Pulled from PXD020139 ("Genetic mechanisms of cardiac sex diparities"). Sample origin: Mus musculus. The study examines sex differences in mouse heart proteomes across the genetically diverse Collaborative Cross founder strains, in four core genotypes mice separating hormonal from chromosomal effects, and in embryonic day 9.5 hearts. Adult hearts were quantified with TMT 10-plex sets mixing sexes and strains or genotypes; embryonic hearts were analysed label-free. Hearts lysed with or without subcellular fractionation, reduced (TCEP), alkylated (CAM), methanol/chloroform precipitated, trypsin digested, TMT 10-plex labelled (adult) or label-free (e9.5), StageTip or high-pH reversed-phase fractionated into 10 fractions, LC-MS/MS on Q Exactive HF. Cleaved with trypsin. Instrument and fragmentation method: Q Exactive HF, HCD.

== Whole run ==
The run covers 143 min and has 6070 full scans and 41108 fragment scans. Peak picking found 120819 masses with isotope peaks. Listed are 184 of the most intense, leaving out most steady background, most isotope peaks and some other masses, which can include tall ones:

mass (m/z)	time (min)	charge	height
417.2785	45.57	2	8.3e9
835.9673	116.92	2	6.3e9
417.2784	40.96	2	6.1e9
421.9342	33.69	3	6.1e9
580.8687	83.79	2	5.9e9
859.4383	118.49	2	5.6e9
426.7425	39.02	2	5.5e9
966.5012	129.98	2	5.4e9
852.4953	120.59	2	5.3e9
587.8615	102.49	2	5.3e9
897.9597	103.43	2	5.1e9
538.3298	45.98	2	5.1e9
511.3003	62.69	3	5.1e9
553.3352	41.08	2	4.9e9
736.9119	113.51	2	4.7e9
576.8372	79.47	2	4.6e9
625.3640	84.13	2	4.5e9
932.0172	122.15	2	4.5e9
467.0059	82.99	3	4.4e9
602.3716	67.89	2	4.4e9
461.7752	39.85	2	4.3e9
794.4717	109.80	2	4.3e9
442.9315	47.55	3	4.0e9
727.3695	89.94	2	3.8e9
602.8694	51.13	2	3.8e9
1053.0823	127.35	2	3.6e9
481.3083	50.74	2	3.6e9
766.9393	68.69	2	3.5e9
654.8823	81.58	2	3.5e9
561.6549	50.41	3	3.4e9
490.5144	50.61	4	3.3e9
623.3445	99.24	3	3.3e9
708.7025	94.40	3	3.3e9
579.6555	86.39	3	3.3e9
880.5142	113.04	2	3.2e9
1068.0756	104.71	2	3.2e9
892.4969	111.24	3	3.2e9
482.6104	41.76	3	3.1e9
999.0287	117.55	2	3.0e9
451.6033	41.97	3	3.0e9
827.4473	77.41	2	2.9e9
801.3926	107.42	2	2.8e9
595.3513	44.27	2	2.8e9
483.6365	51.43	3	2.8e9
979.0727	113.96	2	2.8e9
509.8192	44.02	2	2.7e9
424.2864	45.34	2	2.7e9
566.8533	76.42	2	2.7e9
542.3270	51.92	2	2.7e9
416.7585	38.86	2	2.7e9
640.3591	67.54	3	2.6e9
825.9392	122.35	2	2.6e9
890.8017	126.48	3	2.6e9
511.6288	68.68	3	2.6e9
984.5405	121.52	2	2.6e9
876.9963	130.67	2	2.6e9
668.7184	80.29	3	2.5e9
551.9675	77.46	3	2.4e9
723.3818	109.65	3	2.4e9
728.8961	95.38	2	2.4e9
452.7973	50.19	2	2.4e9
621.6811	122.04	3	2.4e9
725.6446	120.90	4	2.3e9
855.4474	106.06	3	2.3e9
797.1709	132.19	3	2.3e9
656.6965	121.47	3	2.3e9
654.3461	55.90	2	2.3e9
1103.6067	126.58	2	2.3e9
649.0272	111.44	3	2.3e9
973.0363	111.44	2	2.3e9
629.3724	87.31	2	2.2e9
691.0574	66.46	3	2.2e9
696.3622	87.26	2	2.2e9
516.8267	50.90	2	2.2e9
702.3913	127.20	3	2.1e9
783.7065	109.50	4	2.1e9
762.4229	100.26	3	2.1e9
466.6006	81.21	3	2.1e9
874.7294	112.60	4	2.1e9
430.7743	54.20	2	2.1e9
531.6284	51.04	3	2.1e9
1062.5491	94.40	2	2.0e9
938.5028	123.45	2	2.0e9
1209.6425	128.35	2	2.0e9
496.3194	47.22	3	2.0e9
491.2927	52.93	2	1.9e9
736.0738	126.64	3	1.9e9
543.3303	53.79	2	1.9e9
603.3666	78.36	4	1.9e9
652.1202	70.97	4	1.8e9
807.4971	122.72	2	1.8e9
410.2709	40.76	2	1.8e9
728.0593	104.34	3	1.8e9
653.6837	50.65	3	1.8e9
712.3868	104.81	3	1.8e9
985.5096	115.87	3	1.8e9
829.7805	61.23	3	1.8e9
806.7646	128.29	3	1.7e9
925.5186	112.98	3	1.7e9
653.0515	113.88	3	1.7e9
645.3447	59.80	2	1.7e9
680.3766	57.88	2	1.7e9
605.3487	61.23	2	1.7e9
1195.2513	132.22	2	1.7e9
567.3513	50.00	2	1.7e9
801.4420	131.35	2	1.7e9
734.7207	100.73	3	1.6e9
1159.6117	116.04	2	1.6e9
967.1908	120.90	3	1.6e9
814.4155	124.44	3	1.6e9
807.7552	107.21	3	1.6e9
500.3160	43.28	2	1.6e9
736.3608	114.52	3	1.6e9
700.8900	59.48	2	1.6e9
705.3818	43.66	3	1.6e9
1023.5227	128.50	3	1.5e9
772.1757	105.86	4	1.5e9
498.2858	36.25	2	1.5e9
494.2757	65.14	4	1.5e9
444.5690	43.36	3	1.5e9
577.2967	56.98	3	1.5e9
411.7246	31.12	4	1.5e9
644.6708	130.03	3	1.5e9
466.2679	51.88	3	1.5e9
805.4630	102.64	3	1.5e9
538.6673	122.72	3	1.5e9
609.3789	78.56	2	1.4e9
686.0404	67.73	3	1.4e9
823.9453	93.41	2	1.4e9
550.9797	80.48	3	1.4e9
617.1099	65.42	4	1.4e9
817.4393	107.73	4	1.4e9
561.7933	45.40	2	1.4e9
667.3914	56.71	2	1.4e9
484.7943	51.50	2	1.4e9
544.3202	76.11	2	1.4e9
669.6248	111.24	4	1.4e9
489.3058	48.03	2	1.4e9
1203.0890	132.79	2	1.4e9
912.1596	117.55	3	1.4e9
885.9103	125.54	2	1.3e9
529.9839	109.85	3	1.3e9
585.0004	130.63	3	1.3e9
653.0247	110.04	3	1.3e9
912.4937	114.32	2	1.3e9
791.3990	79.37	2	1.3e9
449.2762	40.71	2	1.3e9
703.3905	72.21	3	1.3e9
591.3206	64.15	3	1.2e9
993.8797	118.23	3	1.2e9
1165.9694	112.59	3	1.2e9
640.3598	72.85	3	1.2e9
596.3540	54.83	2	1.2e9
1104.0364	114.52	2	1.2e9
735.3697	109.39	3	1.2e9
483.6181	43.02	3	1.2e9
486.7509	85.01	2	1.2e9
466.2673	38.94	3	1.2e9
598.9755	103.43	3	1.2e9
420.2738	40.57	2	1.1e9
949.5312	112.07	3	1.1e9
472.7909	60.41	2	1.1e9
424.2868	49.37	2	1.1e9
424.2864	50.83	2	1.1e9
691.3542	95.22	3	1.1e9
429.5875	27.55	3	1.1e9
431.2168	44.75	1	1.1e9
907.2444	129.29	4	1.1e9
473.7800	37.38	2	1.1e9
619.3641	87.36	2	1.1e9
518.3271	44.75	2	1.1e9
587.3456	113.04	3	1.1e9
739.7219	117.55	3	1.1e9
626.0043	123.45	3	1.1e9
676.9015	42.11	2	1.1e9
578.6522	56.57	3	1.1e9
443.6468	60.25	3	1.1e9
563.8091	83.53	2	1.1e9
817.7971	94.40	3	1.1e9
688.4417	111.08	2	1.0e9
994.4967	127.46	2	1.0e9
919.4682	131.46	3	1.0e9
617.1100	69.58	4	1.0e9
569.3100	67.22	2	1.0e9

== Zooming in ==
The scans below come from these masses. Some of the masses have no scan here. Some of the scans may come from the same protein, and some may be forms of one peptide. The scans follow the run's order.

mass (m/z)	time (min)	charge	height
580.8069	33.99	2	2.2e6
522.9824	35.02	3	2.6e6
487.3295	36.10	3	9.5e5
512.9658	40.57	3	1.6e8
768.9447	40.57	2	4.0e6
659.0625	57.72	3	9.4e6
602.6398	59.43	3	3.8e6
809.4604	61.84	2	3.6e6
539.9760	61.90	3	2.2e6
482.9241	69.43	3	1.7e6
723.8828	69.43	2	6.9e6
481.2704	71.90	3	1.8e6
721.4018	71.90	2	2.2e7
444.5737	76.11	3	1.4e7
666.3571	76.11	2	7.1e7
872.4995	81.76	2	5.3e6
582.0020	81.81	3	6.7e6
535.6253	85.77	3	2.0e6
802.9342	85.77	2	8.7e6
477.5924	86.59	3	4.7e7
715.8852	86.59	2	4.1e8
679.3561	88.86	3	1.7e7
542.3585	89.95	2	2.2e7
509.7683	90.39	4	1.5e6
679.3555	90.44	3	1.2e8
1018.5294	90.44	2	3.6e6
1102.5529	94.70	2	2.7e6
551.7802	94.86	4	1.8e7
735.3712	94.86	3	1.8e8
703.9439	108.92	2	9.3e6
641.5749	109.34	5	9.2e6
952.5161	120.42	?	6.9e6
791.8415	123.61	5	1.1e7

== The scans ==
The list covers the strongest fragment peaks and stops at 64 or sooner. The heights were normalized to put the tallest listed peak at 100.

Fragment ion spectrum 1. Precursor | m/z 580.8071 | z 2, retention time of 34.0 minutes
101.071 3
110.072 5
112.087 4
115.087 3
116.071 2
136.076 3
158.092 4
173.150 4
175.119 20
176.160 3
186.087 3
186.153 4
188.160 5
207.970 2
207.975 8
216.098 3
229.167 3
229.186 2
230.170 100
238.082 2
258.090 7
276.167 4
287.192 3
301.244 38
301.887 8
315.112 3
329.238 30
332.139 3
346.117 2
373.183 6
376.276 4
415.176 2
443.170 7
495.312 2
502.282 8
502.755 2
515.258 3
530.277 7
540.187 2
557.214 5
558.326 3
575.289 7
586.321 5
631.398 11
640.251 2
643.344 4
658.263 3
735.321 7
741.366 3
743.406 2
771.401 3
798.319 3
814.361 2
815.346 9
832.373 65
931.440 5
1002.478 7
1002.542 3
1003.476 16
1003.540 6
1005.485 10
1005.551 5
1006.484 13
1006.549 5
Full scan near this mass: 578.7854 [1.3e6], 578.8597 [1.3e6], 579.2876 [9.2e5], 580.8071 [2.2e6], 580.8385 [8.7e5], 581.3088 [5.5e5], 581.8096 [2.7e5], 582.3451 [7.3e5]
Ions assigned:
  175.119 y1
  276.167 y2
  575.289 y5
  735.321 y6
  832.373 y7
  329.238 b1
  586.321 b3
  643.344 b4
  771.401 b5
  158.092 y1-NH3
  373.183 y3-NH3
  814.361 y7-H2O
  815.346 y7-NH3
  301.244 a1
  558.326 a3
  743.406 a5
  315.112 int. PC[Carbamidomethyl]G
  346.117 int. C[Carbamidomethyl]GQ
  443.170 int. PC[Carbamidomethyl]GQ
  557.214 int. PC[Carbamidomethyl]GQN
  658.263 int. PC[Carbamidomethyl]GQNT
  101.071 immonium Q
  112.087 immonium R-NH3
  230.170 cleaved tag
Top candidate: [TMT6plex]-VPC[Carbamidomethyl]GQNTR - very strong, 99%

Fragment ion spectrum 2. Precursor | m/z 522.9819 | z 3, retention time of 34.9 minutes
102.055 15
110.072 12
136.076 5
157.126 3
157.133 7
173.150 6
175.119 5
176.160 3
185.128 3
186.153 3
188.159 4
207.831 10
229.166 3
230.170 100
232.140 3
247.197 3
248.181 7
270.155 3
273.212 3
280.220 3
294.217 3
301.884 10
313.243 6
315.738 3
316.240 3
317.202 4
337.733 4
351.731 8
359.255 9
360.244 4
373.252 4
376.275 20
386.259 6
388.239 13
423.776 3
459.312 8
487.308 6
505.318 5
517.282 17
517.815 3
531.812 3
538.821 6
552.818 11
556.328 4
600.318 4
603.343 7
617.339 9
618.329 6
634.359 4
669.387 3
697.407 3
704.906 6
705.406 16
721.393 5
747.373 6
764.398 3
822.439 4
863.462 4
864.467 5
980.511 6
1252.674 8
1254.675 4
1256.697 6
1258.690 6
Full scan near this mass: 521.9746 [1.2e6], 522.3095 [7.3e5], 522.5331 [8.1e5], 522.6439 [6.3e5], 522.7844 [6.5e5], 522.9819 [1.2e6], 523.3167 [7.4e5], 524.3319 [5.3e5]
Ions assigned:
  376.275 y1
  505.318 y2
  634.359 y3
  721.393 y4
  822.439 y5
  980.511 y7
  294.217 b1(2+)
  337.733 b2(2+)
  373.252 b3(2+)
  423.776 b4(2+)
  531.812 b6(2+)
  487.308 y2-H2O
  617.339 y3-NH3
  102.055 immonium E
  230.170 cleaved tag
Top candidate: [TMT6plex]-K[TMT6plex]SATSEEK[TMT6plex] - very strong, 99%

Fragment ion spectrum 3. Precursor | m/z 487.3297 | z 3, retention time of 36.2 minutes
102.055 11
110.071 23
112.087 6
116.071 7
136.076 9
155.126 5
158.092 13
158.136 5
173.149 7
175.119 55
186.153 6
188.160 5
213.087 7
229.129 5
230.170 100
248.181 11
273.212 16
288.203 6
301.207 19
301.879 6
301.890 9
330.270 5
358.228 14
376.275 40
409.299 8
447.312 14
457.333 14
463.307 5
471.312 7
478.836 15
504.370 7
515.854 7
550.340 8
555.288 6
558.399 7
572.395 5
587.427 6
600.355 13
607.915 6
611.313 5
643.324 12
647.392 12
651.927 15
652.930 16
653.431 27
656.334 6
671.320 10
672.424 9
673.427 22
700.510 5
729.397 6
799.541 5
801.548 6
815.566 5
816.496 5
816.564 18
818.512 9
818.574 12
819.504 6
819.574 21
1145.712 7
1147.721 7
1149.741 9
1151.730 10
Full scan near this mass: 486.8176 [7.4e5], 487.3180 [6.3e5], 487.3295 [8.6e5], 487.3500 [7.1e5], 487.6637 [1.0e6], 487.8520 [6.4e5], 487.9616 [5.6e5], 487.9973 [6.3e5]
Ions assigned:
  175.119 y1
  515.854 b5(2+)
  572.395 b6(2+)
  607.915 b7(2+)
  158.092 y1-NH3
  229.129 y2-NH3
  330.270 a1
  112.087 immonium R-NH3
  230.170 cleaved tag
Top candidate: [TMT6plex]-KIK[TMT6plex]TTLAAR - weak, 45%; else K[TMT6plex]IK[TMT6plex]TTLAAR - very weak, 25%

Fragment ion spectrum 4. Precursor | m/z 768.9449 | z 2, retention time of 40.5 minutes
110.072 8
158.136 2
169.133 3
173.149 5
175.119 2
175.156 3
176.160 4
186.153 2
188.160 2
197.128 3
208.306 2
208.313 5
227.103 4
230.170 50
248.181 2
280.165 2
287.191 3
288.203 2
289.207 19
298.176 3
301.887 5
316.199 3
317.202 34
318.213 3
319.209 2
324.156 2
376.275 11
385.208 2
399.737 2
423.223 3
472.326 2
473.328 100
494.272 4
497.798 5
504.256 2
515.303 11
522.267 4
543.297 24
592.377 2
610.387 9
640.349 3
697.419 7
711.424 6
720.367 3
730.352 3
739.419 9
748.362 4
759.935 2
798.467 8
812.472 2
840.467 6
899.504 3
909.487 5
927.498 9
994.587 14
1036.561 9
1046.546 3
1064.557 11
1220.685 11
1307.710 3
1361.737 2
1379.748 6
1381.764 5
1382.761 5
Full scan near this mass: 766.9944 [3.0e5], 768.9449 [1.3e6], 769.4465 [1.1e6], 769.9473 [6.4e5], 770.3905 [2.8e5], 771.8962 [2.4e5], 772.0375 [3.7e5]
Ions assigned:
  376.275 y1
  473.328 y2
  610.387 y3
  697.419 y4
  798.467 y5
  399.737 y5(2+)
  994.587 y7
  497.798 y7(2+)
  1220.685 y9
  317.202 b1
  543.297 b3
  640.349 b4
  739.419 b5
  840.467 b6
  927.498 b7
  1064.557 b8
  592.377 y3-H2O
  909.487 b7-H2O
  1046.546 b8-H2O
  289.207 a1
  515.303 a3
  711.424 a5
  812.472 a6
  899.504 a7
  1036.561 a8
  759.935 precursor-H2O(2+)
  169.133 int. PV-CO
  197.128 int. PV
  227.103 int. PE
  280.165 int. PVT-H2O
  298.176 int. PVT
  324.156 int. PEP
  385.208 int. PVTS
  423.223 int. PEPV
  522.267 int. PVTSH
  110.072 immonium H
  230.170 cleaved tag
Top candidate: [TMT6plex]-SPEPVTSHPK[TMT6plex] - very strong, 99%

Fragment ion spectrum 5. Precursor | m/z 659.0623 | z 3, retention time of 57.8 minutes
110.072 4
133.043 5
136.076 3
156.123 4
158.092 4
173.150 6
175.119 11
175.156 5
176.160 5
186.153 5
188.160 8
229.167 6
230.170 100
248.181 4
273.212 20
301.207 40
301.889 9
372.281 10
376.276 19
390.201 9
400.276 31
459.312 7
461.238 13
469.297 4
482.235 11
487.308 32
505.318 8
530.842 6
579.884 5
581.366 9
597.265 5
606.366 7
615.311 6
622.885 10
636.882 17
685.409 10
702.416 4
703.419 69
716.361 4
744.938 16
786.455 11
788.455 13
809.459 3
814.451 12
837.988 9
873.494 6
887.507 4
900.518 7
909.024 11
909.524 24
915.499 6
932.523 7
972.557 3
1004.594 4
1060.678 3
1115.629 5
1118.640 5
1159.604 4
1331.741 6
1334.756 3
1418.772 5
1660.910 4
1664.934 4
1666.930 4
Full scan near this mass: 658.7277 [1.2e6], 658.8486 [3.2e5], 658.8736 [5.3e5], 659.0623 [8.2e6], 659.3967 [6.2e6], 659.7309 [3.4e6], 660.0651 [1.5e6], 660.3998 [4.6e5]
Ions assigned:
  376.276 y1
  505.318 y2
  606.366 y3
  703.419 y4
  1060.678 y5
  530.842 y5(2+)
  581.366 y6(2+)
  744.938 y9(2+)
  788.455 y10(2+)
  837.988 y11(2+)
  301.207 b1
  400.276 b2
  487.308 b3
  685.409 b5
  814.451 b6
  915.499 b7
  636.882 b8(2+)
  469.297 b3-H2O
  273.212 a1
  372.281 a2
  459.312 a3
  786.455 a6
  887.507 a7
  230.170 cleaved tag
Top candidate: [TMT6plex]-AVSPTETK[TMT6plex]PTEK[TMT6plex] - very strong, 99%

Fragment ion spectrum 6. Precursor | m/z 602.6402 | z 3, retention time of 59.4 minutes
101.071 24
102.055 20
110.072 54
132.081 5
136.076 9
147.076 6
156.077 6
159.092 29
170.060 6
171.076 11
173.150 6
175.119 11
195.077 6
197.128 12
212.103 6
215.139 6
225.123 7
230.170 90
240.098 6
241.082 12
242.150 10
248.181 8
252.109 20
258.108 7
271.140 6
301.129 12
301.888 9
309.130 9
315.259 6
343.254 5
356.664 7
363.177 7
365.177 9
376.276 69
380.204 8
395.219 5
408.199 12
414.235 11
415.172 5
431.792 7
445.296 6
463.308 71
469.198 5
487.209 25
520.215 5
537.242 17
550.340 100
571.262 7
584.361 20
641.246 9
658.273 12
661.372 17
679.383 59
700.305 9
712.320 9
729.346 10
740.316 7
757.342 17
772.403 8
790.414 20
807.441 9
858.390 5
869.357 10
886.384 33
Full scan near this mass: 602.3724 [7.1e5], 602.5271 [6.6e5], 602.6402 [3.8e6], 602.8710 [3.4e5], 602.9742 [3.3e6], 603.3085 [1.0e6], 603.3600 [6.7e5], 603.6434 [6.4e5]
Ions assigned:
  376.276 y1
  463.308 y2
  550.340 y3
  679.383 y4
  807.441 y5
  487.209 b3
  301.129 b4(2+)
  658.273 b5
  757.342 b6
  886.384 b7
  445.296 y2-H2O
  661.372 y4-H2O
  790.414 y5-NH3
  395.219 y5-H2O(2+)
  469.198 b3-H2O
  641.246 b5-NH3
  740.316 b6-NH3
  869.357 b7-NH3
  729.346 a6
  858.390 a7
  240.098 int. QE-H2O
  242.150 int. LQ
  252.109 int. HN
  258.108 int. QE
  271.140 int. NGV
  309.130 int. HNG
  408.199 int. HNGV
  415.172 int. YHN
  101.071 immonium Q
  102.055 immonium E
  110.072 immonium H
  136.076 immonium Y
  159.092 immonium W
  230.170 cleaved tag
Top candidate: WYHNGVELQESSK[TMT6plex] - very strong, 99%

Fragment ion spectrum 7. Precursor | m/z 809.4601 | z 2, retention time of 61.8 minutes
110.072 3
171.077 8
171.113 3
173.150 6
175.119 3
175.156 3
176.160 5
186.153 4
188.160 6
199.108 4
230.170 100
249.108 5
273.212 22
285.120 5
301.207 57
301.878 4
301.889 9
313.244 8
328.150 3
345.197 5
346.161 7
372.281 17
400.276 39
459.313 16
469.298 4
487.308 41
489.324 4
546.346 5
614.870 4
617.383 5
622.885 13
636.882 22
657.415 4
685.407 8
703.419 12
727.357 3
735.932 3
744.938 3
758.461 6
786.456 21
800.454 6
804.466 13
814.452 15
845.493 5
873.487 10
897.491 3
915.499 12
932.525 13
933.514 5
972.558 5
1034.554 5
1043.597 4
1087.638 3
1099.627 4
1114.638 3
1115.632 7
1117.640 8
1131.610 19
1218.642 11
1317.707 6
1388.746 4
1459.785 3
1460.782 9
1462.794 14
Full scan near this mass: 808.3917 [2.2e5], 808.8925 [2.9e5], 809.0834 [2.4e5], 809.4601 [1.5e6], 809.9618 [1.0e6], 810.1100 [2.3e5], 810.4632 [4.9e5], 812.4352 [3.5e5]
Compared with scan 5, the neutral mass is about 357.26 Da lighter. Shared peaks include that scan's b1, b2, b3, b5, b6, b7 and b8(2+). Moved by the same mass: that scan's y3 to 249.108 (y2 here), y4 to 346.161 (y3 here), y5 to 703.419 (y4 here).
Ions assigned:
  249.108 y2
  346.161 y3
  703.419 y4
  804.466 y5
  933.514 y6
  1034.554 y7
  1131.610 y8
  1218.642 y9
  1317.707 y10
  301.207 b1
  400.276 b2
  487.308 b3
  685.407 b5
  814.452 b6
  915.499 b7
  636.882 b8(2+)
  735.932 b10(2+)
  328.150 y3-H2O
  786.456 y5-H2O
  469.298 b3-H2O
  897.491 b7-H2O
  273.212 a1
  372.281 a2
  459.313 a3
  657.415 a5
  800.454 precursor-H2O(2+)
  171.113 int. PT-CO
  199.108 int. PT
  230.170 cleaved tag
Top candidate: [TMT6plex]-AVSPTETK[TMT6plex]PTE - very strong, 99%

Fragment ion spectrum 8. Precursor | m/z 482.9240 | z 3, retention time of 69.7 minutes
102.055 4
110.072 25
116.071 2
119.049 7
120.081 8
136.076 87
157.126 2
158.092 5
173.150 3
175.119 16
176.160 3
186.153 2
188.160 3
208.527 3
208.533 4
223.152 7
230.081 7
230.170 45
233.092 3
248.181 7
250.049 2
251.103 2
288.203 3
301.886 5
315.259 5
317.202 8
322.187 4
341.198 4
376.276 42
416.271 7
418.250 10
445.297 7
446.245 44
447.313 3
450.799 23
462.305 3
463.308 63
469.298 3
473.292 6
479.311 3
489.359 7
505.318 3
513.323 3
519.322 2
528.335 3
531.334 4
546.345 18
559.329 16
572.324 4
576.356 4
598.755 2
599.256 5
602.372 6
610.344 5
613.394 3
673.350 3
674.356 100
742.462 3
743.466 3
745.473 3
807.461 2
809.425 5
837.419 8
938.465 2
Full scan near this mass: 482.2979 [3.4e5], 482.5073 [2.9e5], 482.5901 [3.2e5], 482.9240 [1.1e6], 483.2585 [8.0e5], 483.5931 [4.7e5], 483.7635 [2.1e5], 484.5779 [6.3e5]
Ions assigned:
  376.276 y1
  463.308 y2
  610.344 y3
  317.202 b1
  446.245 b2
  559.329 b3
  674.356 b4
  837.419 b5
  445.297 y2-H2O
  223.152 y2-H2O(2+)
  546.345 y3-CH4SO
  418.250 a2
  531.334 a3
  809.425 a5
  102.055 immonium E
  136.076 immonium Y
  230.170 cleaved tag
Top candidate: [TMT6plex]-SELDYM[Oxidation]SK[TMT6plex] - very strong, 99%

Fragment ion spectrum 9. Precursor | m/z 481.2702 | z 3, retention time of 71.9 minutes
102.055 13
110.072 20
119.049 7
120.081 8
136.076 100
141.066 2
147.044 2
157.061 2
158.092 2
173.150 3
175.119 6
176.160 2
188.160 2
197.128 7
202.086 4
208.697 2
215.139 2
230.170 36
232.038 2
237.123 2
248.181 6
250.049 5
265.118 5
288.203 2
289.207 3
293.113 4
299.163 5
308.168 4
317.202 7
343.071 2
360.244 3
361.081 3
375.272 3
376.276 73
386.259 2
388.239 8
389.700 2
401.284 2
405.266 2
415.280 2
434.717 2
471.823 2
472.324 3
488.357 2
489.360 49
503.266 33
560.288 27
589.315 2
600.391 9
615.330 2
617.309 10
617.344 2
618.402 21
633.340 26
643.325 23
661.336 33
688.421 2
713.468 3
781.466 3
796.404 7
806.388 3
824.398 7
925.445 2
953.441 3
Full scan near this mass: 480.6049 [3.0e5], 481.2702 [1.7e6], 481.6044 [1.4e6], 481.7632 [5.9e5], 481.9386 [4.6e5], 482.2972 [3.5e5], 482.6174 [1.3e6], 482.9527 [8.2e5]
Ions assigned:
  376.276 y1
  489.360 y2
  618.402 y3
  781.466 y4
  317.202 b1
  388.239 b2
  503.266 b3
  560.288 b4
  661.336 b5
  824.398 b6
  953.441 b7
  600.391 y3-H2O
  643.325 b5-H2O
  806.388 b6-H2O
  289.207 a1
  360.244 a2
  633.340 a5
  796.404 a6
  925.445 a7
  237.123 int. TY-CO
  265.118 int. TY
  293.113 int. YE
  102.055 immonium E
  136.076 immonium Y
  230.170 cleaved tag
Top candidate: [TMT6plex]-SADGTYELK[TMT6plex] - very strong, 99%

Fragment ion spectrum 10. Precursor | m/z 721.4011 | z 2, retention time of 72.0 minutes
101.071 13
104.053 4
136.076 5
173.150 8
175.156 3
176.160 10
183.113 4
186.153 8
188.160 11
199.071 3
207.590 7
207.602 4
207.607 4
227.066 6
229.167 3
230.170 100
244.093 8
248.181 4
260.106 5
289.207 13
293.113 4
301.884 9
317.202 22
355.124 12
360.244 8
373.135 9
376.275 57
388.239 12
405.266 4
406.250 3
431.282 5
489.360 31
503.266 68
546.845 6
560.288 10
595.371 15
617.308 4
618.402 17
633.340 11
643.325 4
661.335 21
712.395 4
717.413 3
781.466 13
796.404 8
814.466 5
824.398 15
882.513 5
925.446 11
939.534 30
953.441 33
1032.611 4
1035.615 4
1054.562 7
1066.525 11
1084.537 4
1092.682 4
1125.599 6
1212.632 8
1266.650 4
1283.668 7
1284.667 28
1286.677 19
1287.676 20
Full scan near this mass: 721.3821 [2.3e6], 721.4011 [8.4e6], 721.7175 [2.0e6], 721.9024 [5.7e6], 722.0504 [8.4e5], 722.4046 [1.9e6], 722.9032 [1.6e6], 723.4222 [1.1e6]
Same neutral mass as scan 9, at another charge and at about the same time. The peaks in common include scan 9's b4, b5, b6, b7, y1, y2, y3 and y4.
Ions assigned:
  376.275 y1
  489.360 y2
  618.402 y3
  781.466 y4
  882.513 y5
  939.534 y6
  1054.562 y7
  1125.599 y8
  317.202 b1
  388.239 b2
  503.266 b3
  560.288 b4
  661.335 b5
  824.398 b6
  953.441 b7
  1066.525 b8
  643.325 b5-H2O
  289.207 a1
  360.244 a2
  633.340 a5
  796.404 a6
  925.446 a7
  712.395 precursor-H2O(2+)
  244.093 int. ADG
  293.113 int. YE
  136.076 immonium Y
  230.170 cleaved tag
Top candidate: [TMT6plex]-SADGTYELK[TMT6plex] - very strong, 99%

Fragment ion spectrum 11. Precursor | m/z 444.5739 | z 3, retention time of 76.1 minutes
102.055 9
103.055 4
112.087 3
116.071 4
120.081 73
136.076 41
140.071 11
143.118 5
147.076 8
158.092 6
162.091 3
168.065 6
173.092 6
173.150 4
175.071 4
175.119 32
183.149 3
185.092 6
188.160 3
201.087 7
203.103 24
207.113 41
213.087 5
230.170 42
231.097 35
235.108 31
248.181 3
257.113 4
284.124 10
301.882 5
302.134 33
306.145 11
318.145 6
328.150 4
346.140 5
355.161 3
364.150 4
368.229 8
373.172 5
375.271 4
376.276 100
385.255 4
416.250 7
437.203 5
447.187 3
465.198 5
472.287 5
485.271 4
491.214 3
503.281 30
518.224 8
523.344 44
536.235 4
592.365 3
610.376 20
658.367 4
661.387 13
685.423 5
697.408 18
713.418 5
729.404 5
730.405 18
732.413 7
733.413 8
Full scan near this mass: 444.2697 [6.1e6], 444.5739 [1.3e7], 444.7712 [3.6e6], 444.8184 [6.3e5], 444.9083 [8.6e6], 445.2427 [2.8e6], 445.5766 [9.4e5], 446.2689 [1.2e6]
Ions assigned:
  376.276 y1
  523.344 y2
  610.376 y3
  697.408 y4
  231.097 b2
  302.134 b3
  465.198 b4
  536.235 b5
  592.365 y3-H2O
  213.087 b2-H2O
  284.124 b3-H2O
  447.187 b4-H2O
  518.224 b5-H2O
  203.103 a2
  437.203 a4
  147.076 int. SS-CO
  173.092 int. EA-CO
  175.071 int. SS
  201.087 int. EA
  207.113 int. AY-CO
  235.108 int. AY
  306.145 int. AYA
  346.140 int. EAY-H2O
  364.150 int. EAY
  102.055 immonium E
  120.081 immonium F
  136.076 immonium Y
  230.170 cleaved tag
Top candidate: TEAYAVSSFK[TMT6plex] - very strong, 99%

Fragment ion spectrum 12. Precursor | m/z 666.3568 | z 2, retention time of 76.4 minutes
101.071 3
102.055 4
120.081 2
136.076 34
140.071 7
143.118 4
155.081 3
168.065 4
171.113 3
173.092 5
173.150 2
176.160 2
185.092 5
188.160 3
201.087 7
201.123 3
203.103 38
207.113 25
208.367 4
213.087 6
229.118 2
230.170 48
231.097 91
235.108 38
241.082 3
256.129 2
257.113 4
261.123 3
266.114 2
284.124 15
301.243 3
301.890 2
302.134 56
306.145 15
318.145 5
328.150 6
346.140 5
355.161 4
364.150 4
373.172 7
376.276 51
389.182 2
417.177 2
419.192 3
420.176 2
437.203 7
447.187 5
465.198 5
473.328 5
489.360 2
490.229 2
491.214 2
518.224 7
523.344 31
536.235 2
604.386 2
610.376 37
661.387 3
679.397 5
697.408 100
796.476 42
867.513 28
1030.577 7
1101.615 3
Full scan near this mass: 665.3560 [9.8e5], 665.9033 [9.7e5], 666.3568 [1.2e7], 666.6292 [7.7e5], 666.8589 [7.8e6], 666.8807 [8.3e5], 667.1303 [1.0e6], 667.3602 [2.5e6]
The same neutral mass as scan 11, at another charge and at about the same time. The peaks in common include that scan's b2, b3, b4, b5, y1, y2, y3 and y4.
Ions assigned:
  376.276 y1
  523.344 y2
  610.376 y3
  697.408 y4
  796.476 y5
  867.513 y6
  1030.577 y7
  1101.615 y8
  231.097 b2
  302.134 b3
  465.198 b4
  536.235 b5
  679.397 y4-H2O
  213.087 b2-H2O
  284.124 b3-H2O
  447.187 b4-H2O
  518.224 b5-H2O
  203.103 a2
  437.203 a4
  143.118 int. AV-CO
  171.113 int. AV
  173.092 int. EA-CO
  201.087 int. EA
  207.113 int. AY-CO
  235.108 int. AY
  306.145 int. AYA
  346.140 int. EAY-H2O
  364.150 int. EAY
  102.055 immonium E
  120.081 immonium F
  136.076 immonium Y
  230.170 cleaved tag
Top candidate: TEAYAVSSFK[TMT6plex] - very strong, 99%

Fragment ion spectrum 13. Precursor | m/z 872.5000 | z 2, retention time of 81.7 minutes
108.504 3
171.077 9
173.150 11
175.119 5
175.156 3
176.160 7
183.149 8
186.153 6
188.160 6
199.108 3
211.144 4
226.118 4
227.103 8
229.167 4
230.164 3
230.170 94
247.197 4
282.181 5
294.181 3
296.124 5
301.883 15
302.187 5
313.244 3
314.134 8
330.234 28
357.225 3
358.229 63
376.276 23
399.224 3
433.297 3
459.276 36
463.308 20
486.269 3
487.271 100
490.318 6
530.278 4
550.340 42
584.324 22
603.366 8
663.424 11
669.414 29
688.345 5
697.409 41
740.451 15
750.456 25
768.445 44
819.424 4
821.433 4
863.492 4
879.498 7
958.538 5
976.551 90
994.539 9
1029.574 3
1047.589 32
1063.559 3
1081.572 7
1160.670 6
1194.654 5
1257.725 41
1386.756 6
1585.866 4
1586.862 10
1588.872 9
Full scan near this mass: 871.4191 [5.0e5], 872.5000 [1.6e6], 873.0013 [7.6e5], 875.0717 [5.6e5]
Ions assigned:
  376.276 y1
  463.308 y2
  550.340 y3
  663.424 y4
  750.456 y5
  879.498 y6
  976.551 y7
  1047.589 y8
  1160.670 y9
  1257.725 y10
  1386.756 y11
  358.229 b1
  487.271 b2
  584.324 b3
  697.409 b4
  768.445 b5
  994.539 b7
  1081.572 b8
  1194.654 b9
  958.538 y7-H2O
  1029.574 y8-H2O
  1063.559 b8-H2O
  330.234 a1
  459.276 a2
  669.414 a4
  740.451 a5
  863.492 precursor-H2O(2+)
  183.149 int. PI-CO
  199.108 int. EP-CO
  211.144 int. PI
  227.103 int. EP
  282.181 int. PIA
  296.124 int. PES-H2O
  314.134 int. PES
  230.170 cleaved tag
Top candidate: [TMT6plex]-QEPIAPESISSK[TMT6plex] - very strong, 99%

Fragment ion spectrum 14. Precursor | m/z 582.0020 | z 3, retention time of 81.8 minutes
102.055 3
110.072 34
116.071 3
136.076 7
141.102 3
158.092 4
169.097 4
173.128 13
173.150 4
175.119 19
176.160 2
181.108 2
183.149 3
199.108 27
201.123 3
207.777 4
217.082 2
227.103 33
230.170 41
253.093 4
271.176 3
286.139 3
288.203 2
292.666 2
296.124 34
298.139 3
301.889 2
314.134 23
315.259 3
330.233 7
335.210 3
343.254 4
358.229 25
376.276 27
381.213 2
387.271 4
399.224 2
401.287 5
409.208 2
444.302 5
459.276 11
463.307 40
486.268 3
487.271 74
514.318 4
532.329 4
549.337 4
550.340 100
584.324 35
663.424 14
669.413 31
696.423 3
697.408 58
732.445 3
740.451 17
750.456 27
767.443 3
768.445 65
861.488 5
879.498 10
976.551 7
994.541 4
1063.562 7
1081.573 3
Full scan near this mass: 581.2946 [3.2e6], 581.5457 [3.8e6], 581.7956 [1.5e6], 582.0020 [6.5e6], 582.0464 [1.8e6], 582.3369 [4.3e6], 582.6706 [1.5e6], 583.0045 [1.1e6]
The same neutral mass as scan 13, in a different charge state and at about the same time. Shared peaks include that scan's b8, y1, y2, y3, y4, y5, y6 and y7.
Ions assigned:
  376.276 y1
  463.307 y2
  550.340 y3
  663.424 y4
  750.456 y5
  879.498 y6
  976.551 y7
  358.229 b1
  487.271 b2
  584.324 b3
  697.408 b4
  768.445 b5
  994.541 b7
  1081.573 b8
  532.329 y3-H2O
  732.445 y5-H2O
  861.488 y6-H2O
  1063.562 b8-H2O
  330.233 a1
  459.276 a2
  669.413 a4
  740.451 a5
  141.102 int. AP-CO
  169.097 int. AP
  173.128 int. SI-CO
  199.108 int. EP-CO
  201.123 int. SI
  217.082 int. ES
  227.103 int. EP
  296.124 int. PES-H2O
  298.139 int. APE
  314.134 int. PES
  102.055 immonium E
  230.170 cleaved tag
Top candidate: [TMT6plex]-QEPIAPESISSK[TMT6plex] - very strong, 99%

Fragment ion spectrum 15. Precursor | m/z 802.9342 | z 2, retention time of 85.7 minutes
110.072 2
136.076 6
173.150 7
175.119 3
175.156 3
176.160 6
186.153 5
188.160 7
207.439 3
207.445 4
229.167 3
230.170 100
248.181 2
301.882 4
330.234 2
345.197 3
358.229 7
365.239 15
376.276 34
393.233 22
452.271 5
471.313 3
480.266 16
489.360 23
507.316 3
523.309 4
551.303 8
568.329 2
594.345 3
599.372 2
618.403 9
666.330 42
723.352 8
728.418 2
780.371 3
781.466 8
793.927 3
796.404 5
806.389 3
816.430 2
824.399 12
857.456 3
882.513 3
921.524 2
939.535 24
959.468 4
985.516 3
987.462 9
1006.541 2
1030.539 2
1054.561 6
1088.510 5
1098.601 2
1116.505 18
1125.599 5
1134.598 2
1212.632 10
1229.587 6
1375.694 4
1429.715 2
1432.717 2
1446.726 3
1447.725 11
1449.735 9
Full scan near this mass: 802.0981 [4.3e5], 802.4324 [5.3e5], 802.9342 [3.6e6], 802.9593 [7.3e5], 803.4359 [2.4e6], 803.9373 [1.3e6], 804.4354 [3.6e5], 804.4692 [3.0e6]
Compared with scan 9, the neutral mass is about 163.07 Da heavier. The peaks in common include scan 9's y1, y2, y3 and y4. Shifted by that mass: that scan's b1 to 480.266 (b2 here), b2 to 551.303 (b3 here), b3 to 666.330 (b4 here), b4 to 723.352 (b5 here), b5 to 824.399 (b6 here).
Ions assigned:
  376.276 y1
  489.360 y2
  618.403 y3
  781.466 y4
  882.513 y5
  939.535 y6
  1054.561 y7
  1125.599 y8
  1212.632 y9
  393.233 b1
  480.266 b2
  551.303 b3
  666.330 b4
  723.352 b5
  824.399 b6
  987.462 b7
  1116.505 b8
  1229.587 b9
  921.524 y6-H2O
  806.389 b6-H2O
  365.239 a1
  452.271 a2
  523.309 a3
  796.404 a6
  959.468 a7
  1088.510 a8
  793.927 precursor-H2O(2+)
  136.076 immonium Y
  230.170 cleaved tag
Top candidate: [TMT6plex]-YSADGTYELK[TMT6plex] - very strong, 99%

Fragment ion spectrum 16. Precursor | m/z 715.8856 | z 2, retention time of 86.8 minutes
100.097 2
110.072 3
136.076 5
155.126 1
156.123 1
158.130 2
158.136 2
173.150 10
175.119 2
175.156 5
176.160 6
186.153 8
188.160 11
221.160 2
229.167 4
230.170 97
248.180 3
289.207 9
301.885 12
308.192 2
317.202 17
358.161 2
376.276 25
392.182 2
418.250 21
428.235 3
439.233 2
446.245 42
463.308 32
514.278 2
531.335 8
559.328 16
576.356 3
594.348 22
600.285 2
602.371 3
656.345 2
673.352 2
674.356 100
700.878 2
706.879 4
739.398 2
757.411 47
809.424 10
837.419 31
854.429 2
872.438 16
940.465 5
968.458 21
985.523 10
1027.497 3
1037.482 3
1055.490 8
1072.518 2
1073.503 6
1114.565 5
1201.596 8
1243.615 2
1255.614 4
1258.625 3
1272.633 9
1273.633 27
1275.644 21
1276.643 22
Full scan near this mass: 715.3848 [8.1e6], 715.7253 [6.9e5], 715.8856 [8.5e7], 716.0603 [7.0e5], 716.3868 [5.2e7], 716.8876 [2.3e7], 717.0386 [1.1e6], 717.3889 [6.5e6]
Relative to scan 8, this peptide measures about 15.99 Da lighter. The peaks in common include scan 8's b1, b2, b3, b4, b5, y1 and y2. Shifted by that mass: scan 8's y3 to 594.348.
Ions assigned:
  376.276 y1
  463.308 y2
  594.348 y3
  757.411 y4
  872.438 y5
  985.523 y6
  1114.565 y7
  317.202 b1
  446.245 b2
  559.328 b3
  674.356 b4
  837.419 b5
  968.458 b6
  1055.490 b7
  739.398 y4-H2O
  854.429 y5-H2O
  428.235 b2-H2O
  656.345 b4-H2O
  1037.482 b7-H2O
  289.207 a1
  418.250 a2
  531.335 a3
  809.424 a5
  940.465 a6
  1027.497 a7
  706.879 precursor-H2O(2+)
  358.161 int. ELD
  392.182 int. LDY
  136.076 immonium Y
  230.170 cleaved tag
Top candidate: [TMT6plex]-SELDYMSK[TMT6plex] - very strong, 99%

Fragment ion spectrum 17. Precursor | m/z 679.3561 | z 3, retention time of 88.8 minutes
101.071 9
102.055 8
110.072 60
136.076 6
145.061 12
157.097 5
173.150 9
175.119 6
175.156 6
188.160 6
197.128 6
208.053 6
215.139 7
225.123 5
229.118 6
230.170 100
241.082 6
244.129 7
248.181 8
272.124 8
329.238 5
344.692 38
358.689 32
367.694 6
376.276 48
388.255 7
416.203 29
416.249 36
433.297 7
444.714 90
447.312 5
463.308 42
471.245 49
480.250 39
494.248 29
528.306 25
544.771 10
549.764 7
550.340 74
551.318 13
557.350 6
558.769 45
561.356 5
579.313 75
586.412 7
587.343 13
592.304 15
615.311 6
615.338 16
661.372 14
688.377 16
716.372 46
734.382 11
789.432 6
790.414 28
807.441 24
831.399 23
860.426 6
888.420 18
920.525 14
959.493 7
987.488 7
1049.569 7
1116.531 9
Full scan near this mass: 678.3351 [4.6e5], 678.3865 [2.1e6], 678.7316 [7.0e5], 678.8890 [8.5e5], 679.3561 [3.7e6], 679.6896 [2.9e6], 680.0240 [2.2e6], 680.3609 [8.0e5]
Compared with scan 6, the neutral mass is about 230.15 Da heavier. Recurring here: that scan's y1, y2, y3 and y5. Moved by the same mass, divided by the ion's charge: that scan's b4(2+) to 416.203, b5 to 888.420, b6 to 987.488, b7 to 1116.531.
Ions assigned:
  376.276 y1
  463.308 y2
  550.340 y3
  807.441 y5
  920.525 y6
  1049.569 y7
  416.249 b1
  579.313 b2
  716.372 b3
  358.689 b3(2+)
  831.399 b4
  416.203 b4(2+)
  888.420 b5
  444.714 b5(2+)
  987.488 b6
  494.248 b6(2+)
  1116.531 b7
  558.769 b7(2+)
  615.311 b8(2+)
  661.372 y4-H2O
  789.432 y5-H2O
  790.414 y5-NH3
  549.764 b7-H2O(2+)
  388.255 a1
  551.318 a2
  688.377 a3
  860.426 a5
  959.493 a6
  157.097 int. GV
  229.118 int. VE
  272.124 int. N[Deamidated]GV
  101.071 immonium Q
  102.055 immonium E
  110.072 immonium H
  136.076 immonium Y
  230.170 cleaved tag
Top candidate: [TMT6plex]-WYHN[Deamidated]GVELQESSK[TMT6plex] - very strong, 99%

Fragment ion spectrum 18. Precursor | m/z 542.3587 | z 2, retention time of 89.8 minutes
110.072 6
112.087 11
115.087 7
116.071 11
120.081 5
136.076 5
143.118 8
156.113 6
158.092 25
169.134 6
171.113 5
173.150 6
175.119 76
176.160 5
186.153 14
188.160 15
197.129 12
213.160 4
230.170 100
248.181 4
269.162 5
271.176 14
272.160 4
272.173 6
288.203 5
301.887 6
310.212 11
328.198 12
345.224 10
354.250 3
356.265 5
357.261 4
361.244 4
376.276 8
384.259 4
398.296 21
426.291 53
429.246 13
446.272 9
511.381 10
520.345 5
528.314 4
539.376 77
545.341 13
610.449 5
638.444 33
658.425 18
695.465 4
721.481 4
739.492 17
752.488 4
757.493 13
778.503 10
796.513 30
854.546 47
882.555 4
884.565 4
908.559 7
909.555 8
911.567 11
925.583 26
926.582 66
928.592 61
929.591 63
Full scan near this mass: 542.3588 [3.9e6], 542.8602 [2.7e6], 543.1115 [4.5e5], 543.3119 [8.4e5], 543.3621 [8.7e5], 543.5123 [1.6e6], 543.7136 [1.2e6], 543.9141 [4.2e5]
Ions assigned:
  175.119 y1
  288.203 y2
  345.224 y3
  446.272 y4
  545.341 y5
  658.425 y6
  757.493 y7
  426.291 b2
  539.376 b3
  638.444 b4
  739.492 b5
  796.513 b6
  158.092 y1-NH3
  271.176 y2-NH3
  328.198 y3-NH3
  429.246 y4-NH3
  528.314 y5-NH3
  721.481 b5-H2O
  778.503 b6-H2O
  398.296 a2
  511.381 a3
  610.449 a4
  143.118 int. GL-CO
  171.113 int. GL
  213.160 int. VI
  272.160 int. TGL
  112.087 immonium R-NH3
  230.170 cleaved tag
Top candidate: [TMT6plex]-PVIVTGLR - very strong, 99%

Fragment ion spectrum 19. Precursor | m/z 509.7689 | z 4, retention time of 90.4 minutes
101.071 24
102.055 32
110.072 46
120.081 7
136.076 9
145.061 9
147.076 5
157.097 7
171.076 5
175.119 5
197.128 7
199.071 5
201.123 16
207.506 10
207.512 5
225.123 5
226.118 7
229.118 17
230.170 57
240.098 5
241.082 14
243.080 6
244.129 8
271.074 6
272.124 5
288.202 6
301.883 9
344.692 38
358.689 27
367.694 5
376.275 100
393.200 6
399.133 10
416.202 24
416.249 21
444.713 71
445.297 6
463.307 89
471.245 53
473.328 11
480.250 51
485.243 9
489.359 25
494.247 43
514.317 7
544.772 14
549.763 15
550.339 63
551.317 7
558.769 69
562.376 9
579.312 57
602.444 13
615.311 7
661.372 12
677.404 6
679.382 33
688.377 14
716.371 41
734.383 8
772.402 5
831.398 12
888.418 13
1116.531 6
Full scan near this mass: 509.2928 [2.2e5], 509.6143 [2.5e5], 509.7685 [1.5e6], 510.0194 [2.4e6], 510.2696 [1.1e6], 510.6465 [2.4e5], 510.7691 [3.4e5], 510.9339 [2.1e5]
Same neutral mass as scan 17, in a different charge state, but 2 min later. Shared peaks include that scan's b5(2+), b6(2+), b7, b7(2+), b8(2+), y1, y2 and y3.
Ions assigned:
  376.275 y1
  463.307 y2
  550.339 y3
  679.382 y4
  416.249 b1
  579.312 b2
  716.371 b3
  358.689 b3(2+)
  831.398 b4
  416.202 b4(2+)
  888.418 b5
  444.713 b5(2+)
  494.247 b6(2+)
  1116.531 b7
  558.769 b7(2+)
  615.311 b8(2+)
  445.297 y2-H2O
  661.372 y4-H2O
  485.243 b6-H2O(2+)
  549.763 b7-H2O(2+)
  551.317 a2
  688.377 a3
  157.097 int. GV
  201.123 int. VE-CO
  229.118 int. VE
  272.124 int. N[Deamidated]GV
  101.071 immonium Q
  102.055 immonium E
  110.072 immonium H
  136.076 immonium Y
  230.170 cleaved tag
Top candidate: [TMT6plex]-WYHN[Deamidated]GVELQESSK[TMT6plex] - very strong, 99%

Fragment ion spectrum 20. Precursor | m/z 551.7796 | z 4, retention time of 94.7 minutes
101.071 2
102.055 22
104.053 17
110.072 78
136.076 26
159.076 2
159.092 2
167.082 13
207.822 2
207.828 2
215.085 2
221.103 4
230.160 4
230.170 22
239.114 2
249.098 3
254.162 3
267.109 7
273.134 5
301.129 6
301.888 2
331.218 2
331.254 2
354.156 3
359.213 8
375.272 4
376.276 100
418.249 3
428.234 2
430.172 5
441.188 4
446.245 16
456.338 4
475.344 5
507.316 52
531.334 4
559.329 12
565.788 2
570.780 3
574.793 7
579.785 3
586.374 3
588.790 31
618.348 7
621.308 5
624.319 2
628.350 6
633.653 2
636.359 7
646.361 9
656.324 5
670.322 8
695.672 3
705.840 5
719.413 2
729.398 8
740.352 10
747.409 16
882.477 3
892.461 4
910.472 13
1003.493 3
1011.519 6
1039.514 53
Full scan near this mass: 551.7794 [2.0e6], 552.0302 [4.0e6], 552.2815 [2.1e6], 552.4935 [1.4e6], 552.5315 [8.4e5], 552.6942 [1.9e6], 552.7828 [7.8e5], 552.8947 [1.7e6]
Ions assigned:
  376.276 y1
  507.316 y2
  254.162 y2(2+)
  636.359 y3
  359.213 b1
  446.245 b2
  559.329 b3
  646.361 b4
  747.409 b5
  910.472 b6
  1039.514 b7
  588.790 b8(2+)
  670.322 b9(2+)
  705.840 b10(2+)
  618.348 y3-H2O
  428.234 b2-H2O
  628.350 b4-H2O
  729.398 b5-H2O
  892.461 b6-H2O
  579.785 b8-H2O(2+)
  740.352 b11-H2O(2+)
  331.218 a1
  418.249 a2
  531.334 a3
  719.413 a5
  882.477 a6
  1011.519 a7
  159.076 int. AS
  239.114 int. EH-CO
  249.098 int. EH-H2O
  267.109 int. EH
  273.134 int. HY-CO
  301.129 int. HY
  430.172 int. YEH
  102.055 immonium E
  104.053 immonium M
  110.072 immonium H
  136.076 immonium Y
  230.170 cleaved tag
Top candidate: [TMT6plex]-ESLSTYEHYASAEMK[TMT6plex] - very strong, 99%

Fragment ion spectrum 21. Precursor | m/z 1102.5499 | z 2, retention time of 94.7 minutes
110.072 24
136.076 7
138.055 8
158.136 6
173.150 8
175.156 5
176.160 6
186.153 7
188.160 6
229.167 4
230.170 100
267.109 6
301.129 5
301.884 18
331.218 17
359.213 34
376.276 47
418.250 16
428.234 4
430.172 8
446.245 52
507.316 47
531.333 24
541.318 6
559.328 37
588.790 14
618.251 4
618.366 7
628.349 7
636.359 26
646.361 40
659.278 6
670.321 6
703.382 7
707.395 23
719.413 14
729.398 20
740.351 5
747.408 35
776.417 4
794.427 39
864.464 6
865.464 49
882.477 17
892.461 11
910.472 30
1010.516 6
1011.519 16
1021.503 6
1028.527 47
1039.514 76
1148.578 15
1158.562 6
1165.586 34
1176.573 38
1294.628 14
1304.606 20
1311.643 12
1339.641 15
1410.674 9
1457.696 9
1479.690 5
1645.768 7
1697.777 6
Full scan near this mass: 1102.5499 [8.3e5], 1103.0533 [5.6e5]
The same neutral mass as scan 20, at another charge and at about the same time. Shared peaks include that scan's b5, b6, b7, b8(2+), b9(2+), y1, y2 and y3.
Ions assigned:
  376.276 y1
  507.316 y2
  636.359 y3
  707.395 y4
  794.427 y5
  865.464 y6
  1028.527 y7
  1165.586 y8
  1294.628 y9
  1457.696 y10
  1645.768 y12
  359.213 b1
  446.245 b2
  559.328 b3
  646.361 b4
  747.408 b5
  910.472 b6
  1039.514 b7
  1176.573 b8
  588.790 b8(2+)
  1339.641 b9
  670.321 b9(2+)
  1410.674 b10
  1697.777 b13
  776.417 y5-H2O
  1010.516 y7-H2O
  428.234 b2-H2O
  541.318 b3-H2O
  628.349 b4-H2O
  729.398 b5-H2O
  892.461 b6-H2O
  1021.503 b7-H2O
  1158.562 b8-H2O
  1479.690 b11-H2O
  740.351 b11-H2O(2+)
  331.218 a1
  418.250 a2
  531.333 a3
  618.366 a4
  719.413 a5
  882.477 a6
  1011.519 a7
  1148.578 a8
  1311.643 a9
  267.109 int. EH
  301.129 int. HY
  430.172 int. YEH
  110.072 immonium H
  136.076 immonium Y
  230.170 cleaved tag
Top candidate: [TMT6plex]-ESLSTYEHYASAEMK[TMT6plex] - very strong, 99%

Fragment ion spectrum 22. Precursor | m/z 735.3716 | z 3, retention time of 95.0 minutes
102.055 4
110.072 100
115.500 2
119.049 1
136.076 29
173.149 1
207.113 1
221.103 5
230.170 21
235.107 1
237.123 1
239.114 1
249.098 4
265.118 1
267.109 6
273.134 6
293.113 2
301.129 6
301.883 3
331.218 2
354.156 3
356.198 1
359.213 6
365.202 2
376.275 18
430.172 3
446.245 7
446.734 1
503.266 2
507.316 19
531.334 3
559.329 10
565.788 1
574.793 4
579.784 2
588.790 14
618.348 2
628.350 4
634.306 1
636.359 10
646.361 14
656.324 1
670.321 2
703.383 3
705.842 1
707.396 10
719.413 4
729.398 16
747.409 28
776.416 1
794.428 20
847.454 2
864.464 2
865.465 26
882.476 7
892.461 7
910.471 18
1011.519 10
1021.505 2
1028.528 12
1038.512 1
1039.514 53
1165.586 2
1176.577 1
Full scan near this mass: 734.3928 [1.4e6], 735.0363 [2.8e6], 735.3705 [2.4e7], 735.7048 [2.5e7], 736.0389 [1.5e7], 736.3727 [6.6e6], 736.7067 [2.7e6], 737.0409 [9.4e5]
Same neutral mass as scan 20, at another charge and at about the same time. Recurring here: that scan's b6, b7, b8(2+), b9(2+), b10(2+), y1, y2 and y3.
Ions assigned:
  376.275 y1
  507.316 y2
  636.359 y3
  707.396 y4
  794.428 y5
  865.465 y6
  1028.528 y7
  1165.586 y8
  359.213 b1
  446.245 b2
  559.329 b3
  646.361 b4
  747.409 b5
  910.471 b6
  1039.514 b7
  1176.577 b8
  588.790 b8(2+)
  670.321 b9(2+)
  705.842 b10(2+)
  618.348 y3-H2O
  776.416 y5-H2O
  847.454 y6-H2O
  628.350 b4-H2O
  729.398 b5-H2O
  892.461 b6-H2O
  1021.505 b7-H2O
  579.784 b8-H2O(2+)
  331.218 a1
  531.334 a3
  719.413 a5
  882.476 a6
  1011.519 a7
  207.113 int. YA-CO
  235.107 int. YA
  237.123 int. TY-CO
  239.114 int. EH-CO
  249.098 int. EH-H2O
  265.118 int. TY
  267.109 int. EH
  273.134 int. HY-CO
  293.113 int. YE
  301.129 int. HY
  430.172 int. YEH
  102.055 immonium E
  110.072 immonium H
  136.076 immonium Y
  230.170 cleaved tag
Top candidate: [TMT6plex]-ESLSTYEHYASAEMK[TMT6plex] - very strong, 99%

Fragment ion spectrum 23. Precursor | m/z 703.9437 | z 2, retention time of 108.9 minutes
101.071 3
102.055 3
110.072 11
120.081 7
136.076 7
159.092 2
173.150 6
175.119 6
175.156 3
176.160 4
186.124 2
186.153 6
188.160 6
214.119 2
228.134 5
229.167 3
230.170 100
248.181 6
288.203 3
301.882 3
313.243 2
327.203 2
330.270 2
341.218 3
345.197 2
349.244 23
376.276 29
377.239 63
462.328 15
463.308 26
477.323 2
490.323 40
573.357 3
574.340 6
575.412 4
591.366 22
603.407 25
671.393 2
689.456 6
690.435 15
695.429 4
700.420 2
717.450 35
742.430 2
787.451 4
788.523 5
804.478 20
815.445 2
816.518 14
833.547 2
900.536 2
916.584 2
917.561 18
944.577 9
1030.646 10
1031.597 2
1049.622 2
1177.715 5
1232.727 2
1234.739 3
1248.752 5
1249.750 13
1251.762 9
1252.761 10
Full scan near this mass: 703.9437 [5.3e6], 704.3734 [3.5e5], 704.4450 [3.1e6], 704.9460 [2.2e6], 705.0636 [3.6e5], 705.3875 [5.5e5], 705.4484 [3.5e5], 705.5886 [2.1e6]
Ions assigned:
  376.276 y1
  463.308 y2
  591.366 y3
  690.435 y4
  804.478 y5
  917.561 y6
  1030.646 y7
  377.239 b1
  490.323 b2
  603.407 b3
  717.450 b4
  816.518 b5
  944.577 b6
  573.357 y3-H2O
  574.340 y3-NH3
  787.451 y5-NH3
  900.536 y6-NH3
  700.420 b4-NH3
  349.244 a1
  462.328 a2
  575.412 a3
  689.456 a4
  788.523 a5
  916.584 a6
  695.429 precursor-NH3(2+)
  186.124 int. NV-CO
  214.119 int. NV
  228.134 int. LN
  327.203 int. LNV
  341.218 int. ILN
  101.071 immonium Q
  120.081 immonium F
  230.170 cleaved tag
Top candidate: [TMT6plex]-FILNVQSK[TMT6plex] - very strong, 99%

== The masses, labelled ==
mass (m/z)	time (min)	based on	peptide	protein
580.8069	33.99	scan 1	[TMT6plex]-VPC[Carbamidomethyl]GQNTR	Ttn
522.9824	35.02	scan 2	[TMT6plex]-K[TMT6plex]SATSEEK[TMT6plex]	Ttn
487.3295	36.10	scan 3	[TMT6plex]-KIK[TMT6plex]TTLAAR (only a guess)	Ttn, if the peptide is right
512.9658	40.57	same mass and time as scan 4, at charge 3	[TMT6plex]-SPEPVTSHPK[TMT6plex]	Ttn
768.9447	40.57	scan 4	[TMT6plex]-SPEPVTSHPK[TMT6plex]	Ttn
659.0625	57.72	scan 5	[TMT6plex]-AVSPTETK[TMT6plex]PTEK[TMT6plex]	Ttn
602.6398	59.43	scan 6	WYHNGVELQESSK[TMT6plex]	Ttn
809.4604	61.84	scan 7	[TMT6plex]-AVSPTETK[TMT6plex]PTE	Ttn
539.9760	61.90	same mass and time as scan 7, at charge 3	[TMT6plex]-AVSPTETK[TMT6plex]PTE	Ttn
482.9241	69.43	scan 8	[TMT6plex]-SELDYM[Oxidation]SK[TMT6plex]	Ttn
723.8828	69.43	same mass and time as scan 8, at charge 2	[TMT6plex]-SELDYM[Oxidation]SK[TMT6plex]	Ttn
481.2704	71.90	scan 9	[TMT6plex]-SADGTYELK[TMT6plex]	Ttn
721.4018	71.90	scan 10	[TMT6plex]-SADGTYELK[TMT6plex]	Ttn
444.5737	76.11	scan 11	TEAYAVSSFK[TMT6plex]	Ttn
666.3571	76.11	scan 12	TEAYAVSSFK[TMT6plex]	Ttn
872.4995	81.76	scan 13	[TMT6plex]-QEPIAPESISSK[TMT6plex]	Ttn
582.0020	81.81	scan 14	[TMT6plex]-QEPIAPESISSK[TMT6plex]	Ttn
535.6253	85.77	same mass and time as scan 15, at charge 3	[TMT6plex]-YSADGTYELK[TMT6plex]	Ttn
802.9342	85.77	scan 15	[TMT6plex]-YSADGTYELK[TMT6plex]	Ttn
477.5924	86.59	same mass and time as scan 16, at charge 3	[TMT6plex]-SELDYMSK[TMT6plex]	Ttn
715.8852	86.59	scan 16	[TMT6plex]-SELDYMSK[TMT6plex]	Ttn
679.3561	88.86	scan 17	[TMT6plex]-WYHN[Deamidated]GVELQESSK[TMT6plex]	Ttn
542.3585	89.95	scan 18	[TMT6plex]-PVIVTGLR	Ttn (or a close relative)
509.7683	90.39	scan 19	[TMT6plex]-WYHN[Deamidated]GVELQESSK[TMT6plex]	Ttn
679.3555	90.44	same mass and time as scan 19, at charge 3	[TMT6plex]-WYHN[Deamidated]GVELQESSK[TMT6plex]	Ttn
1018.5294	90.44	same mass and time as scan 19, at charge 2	[TMT6plex]-WYHN[Deamidated]GVELQESSK[TMT6plex]	Ttn
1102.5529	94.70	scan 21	[TMT6plex]-ESLSTYEHYASAEMK[TMT6plex]	Ttn
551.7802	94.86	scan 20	[TMT6plex]-ESLSTYEHYASAEMK[TMT6plex]	Ttn
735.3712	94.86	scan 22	[TMT6plex]-ESLSTYEHYASAEMK[TMT6plex]	Ttn
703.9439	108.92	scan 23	[TMT6plex]-FILNVQSK[TMT6plex]	Ttn
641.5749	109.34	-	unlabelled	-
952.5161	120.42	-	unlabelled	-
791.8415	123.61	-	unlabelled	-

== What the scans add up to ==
- Scans 1, 2, 4, 5, 6, 7, 8, 9, 10, 11, 12, 13, 14, 15, 16, 17, 18, 19, 20, 21, 22 and 23: 14 peptides of Titin (Ttn, A2ASS6). These scans cover residues 34009-34016, 34174-34189, 34196-34208, 34280-34289, 34312-34333, 34476-34497, 34557-34566 and 34629-34648 of its 35213 residues. 1 of the peptides could also come from a close relative. Scan 3 may belong here too.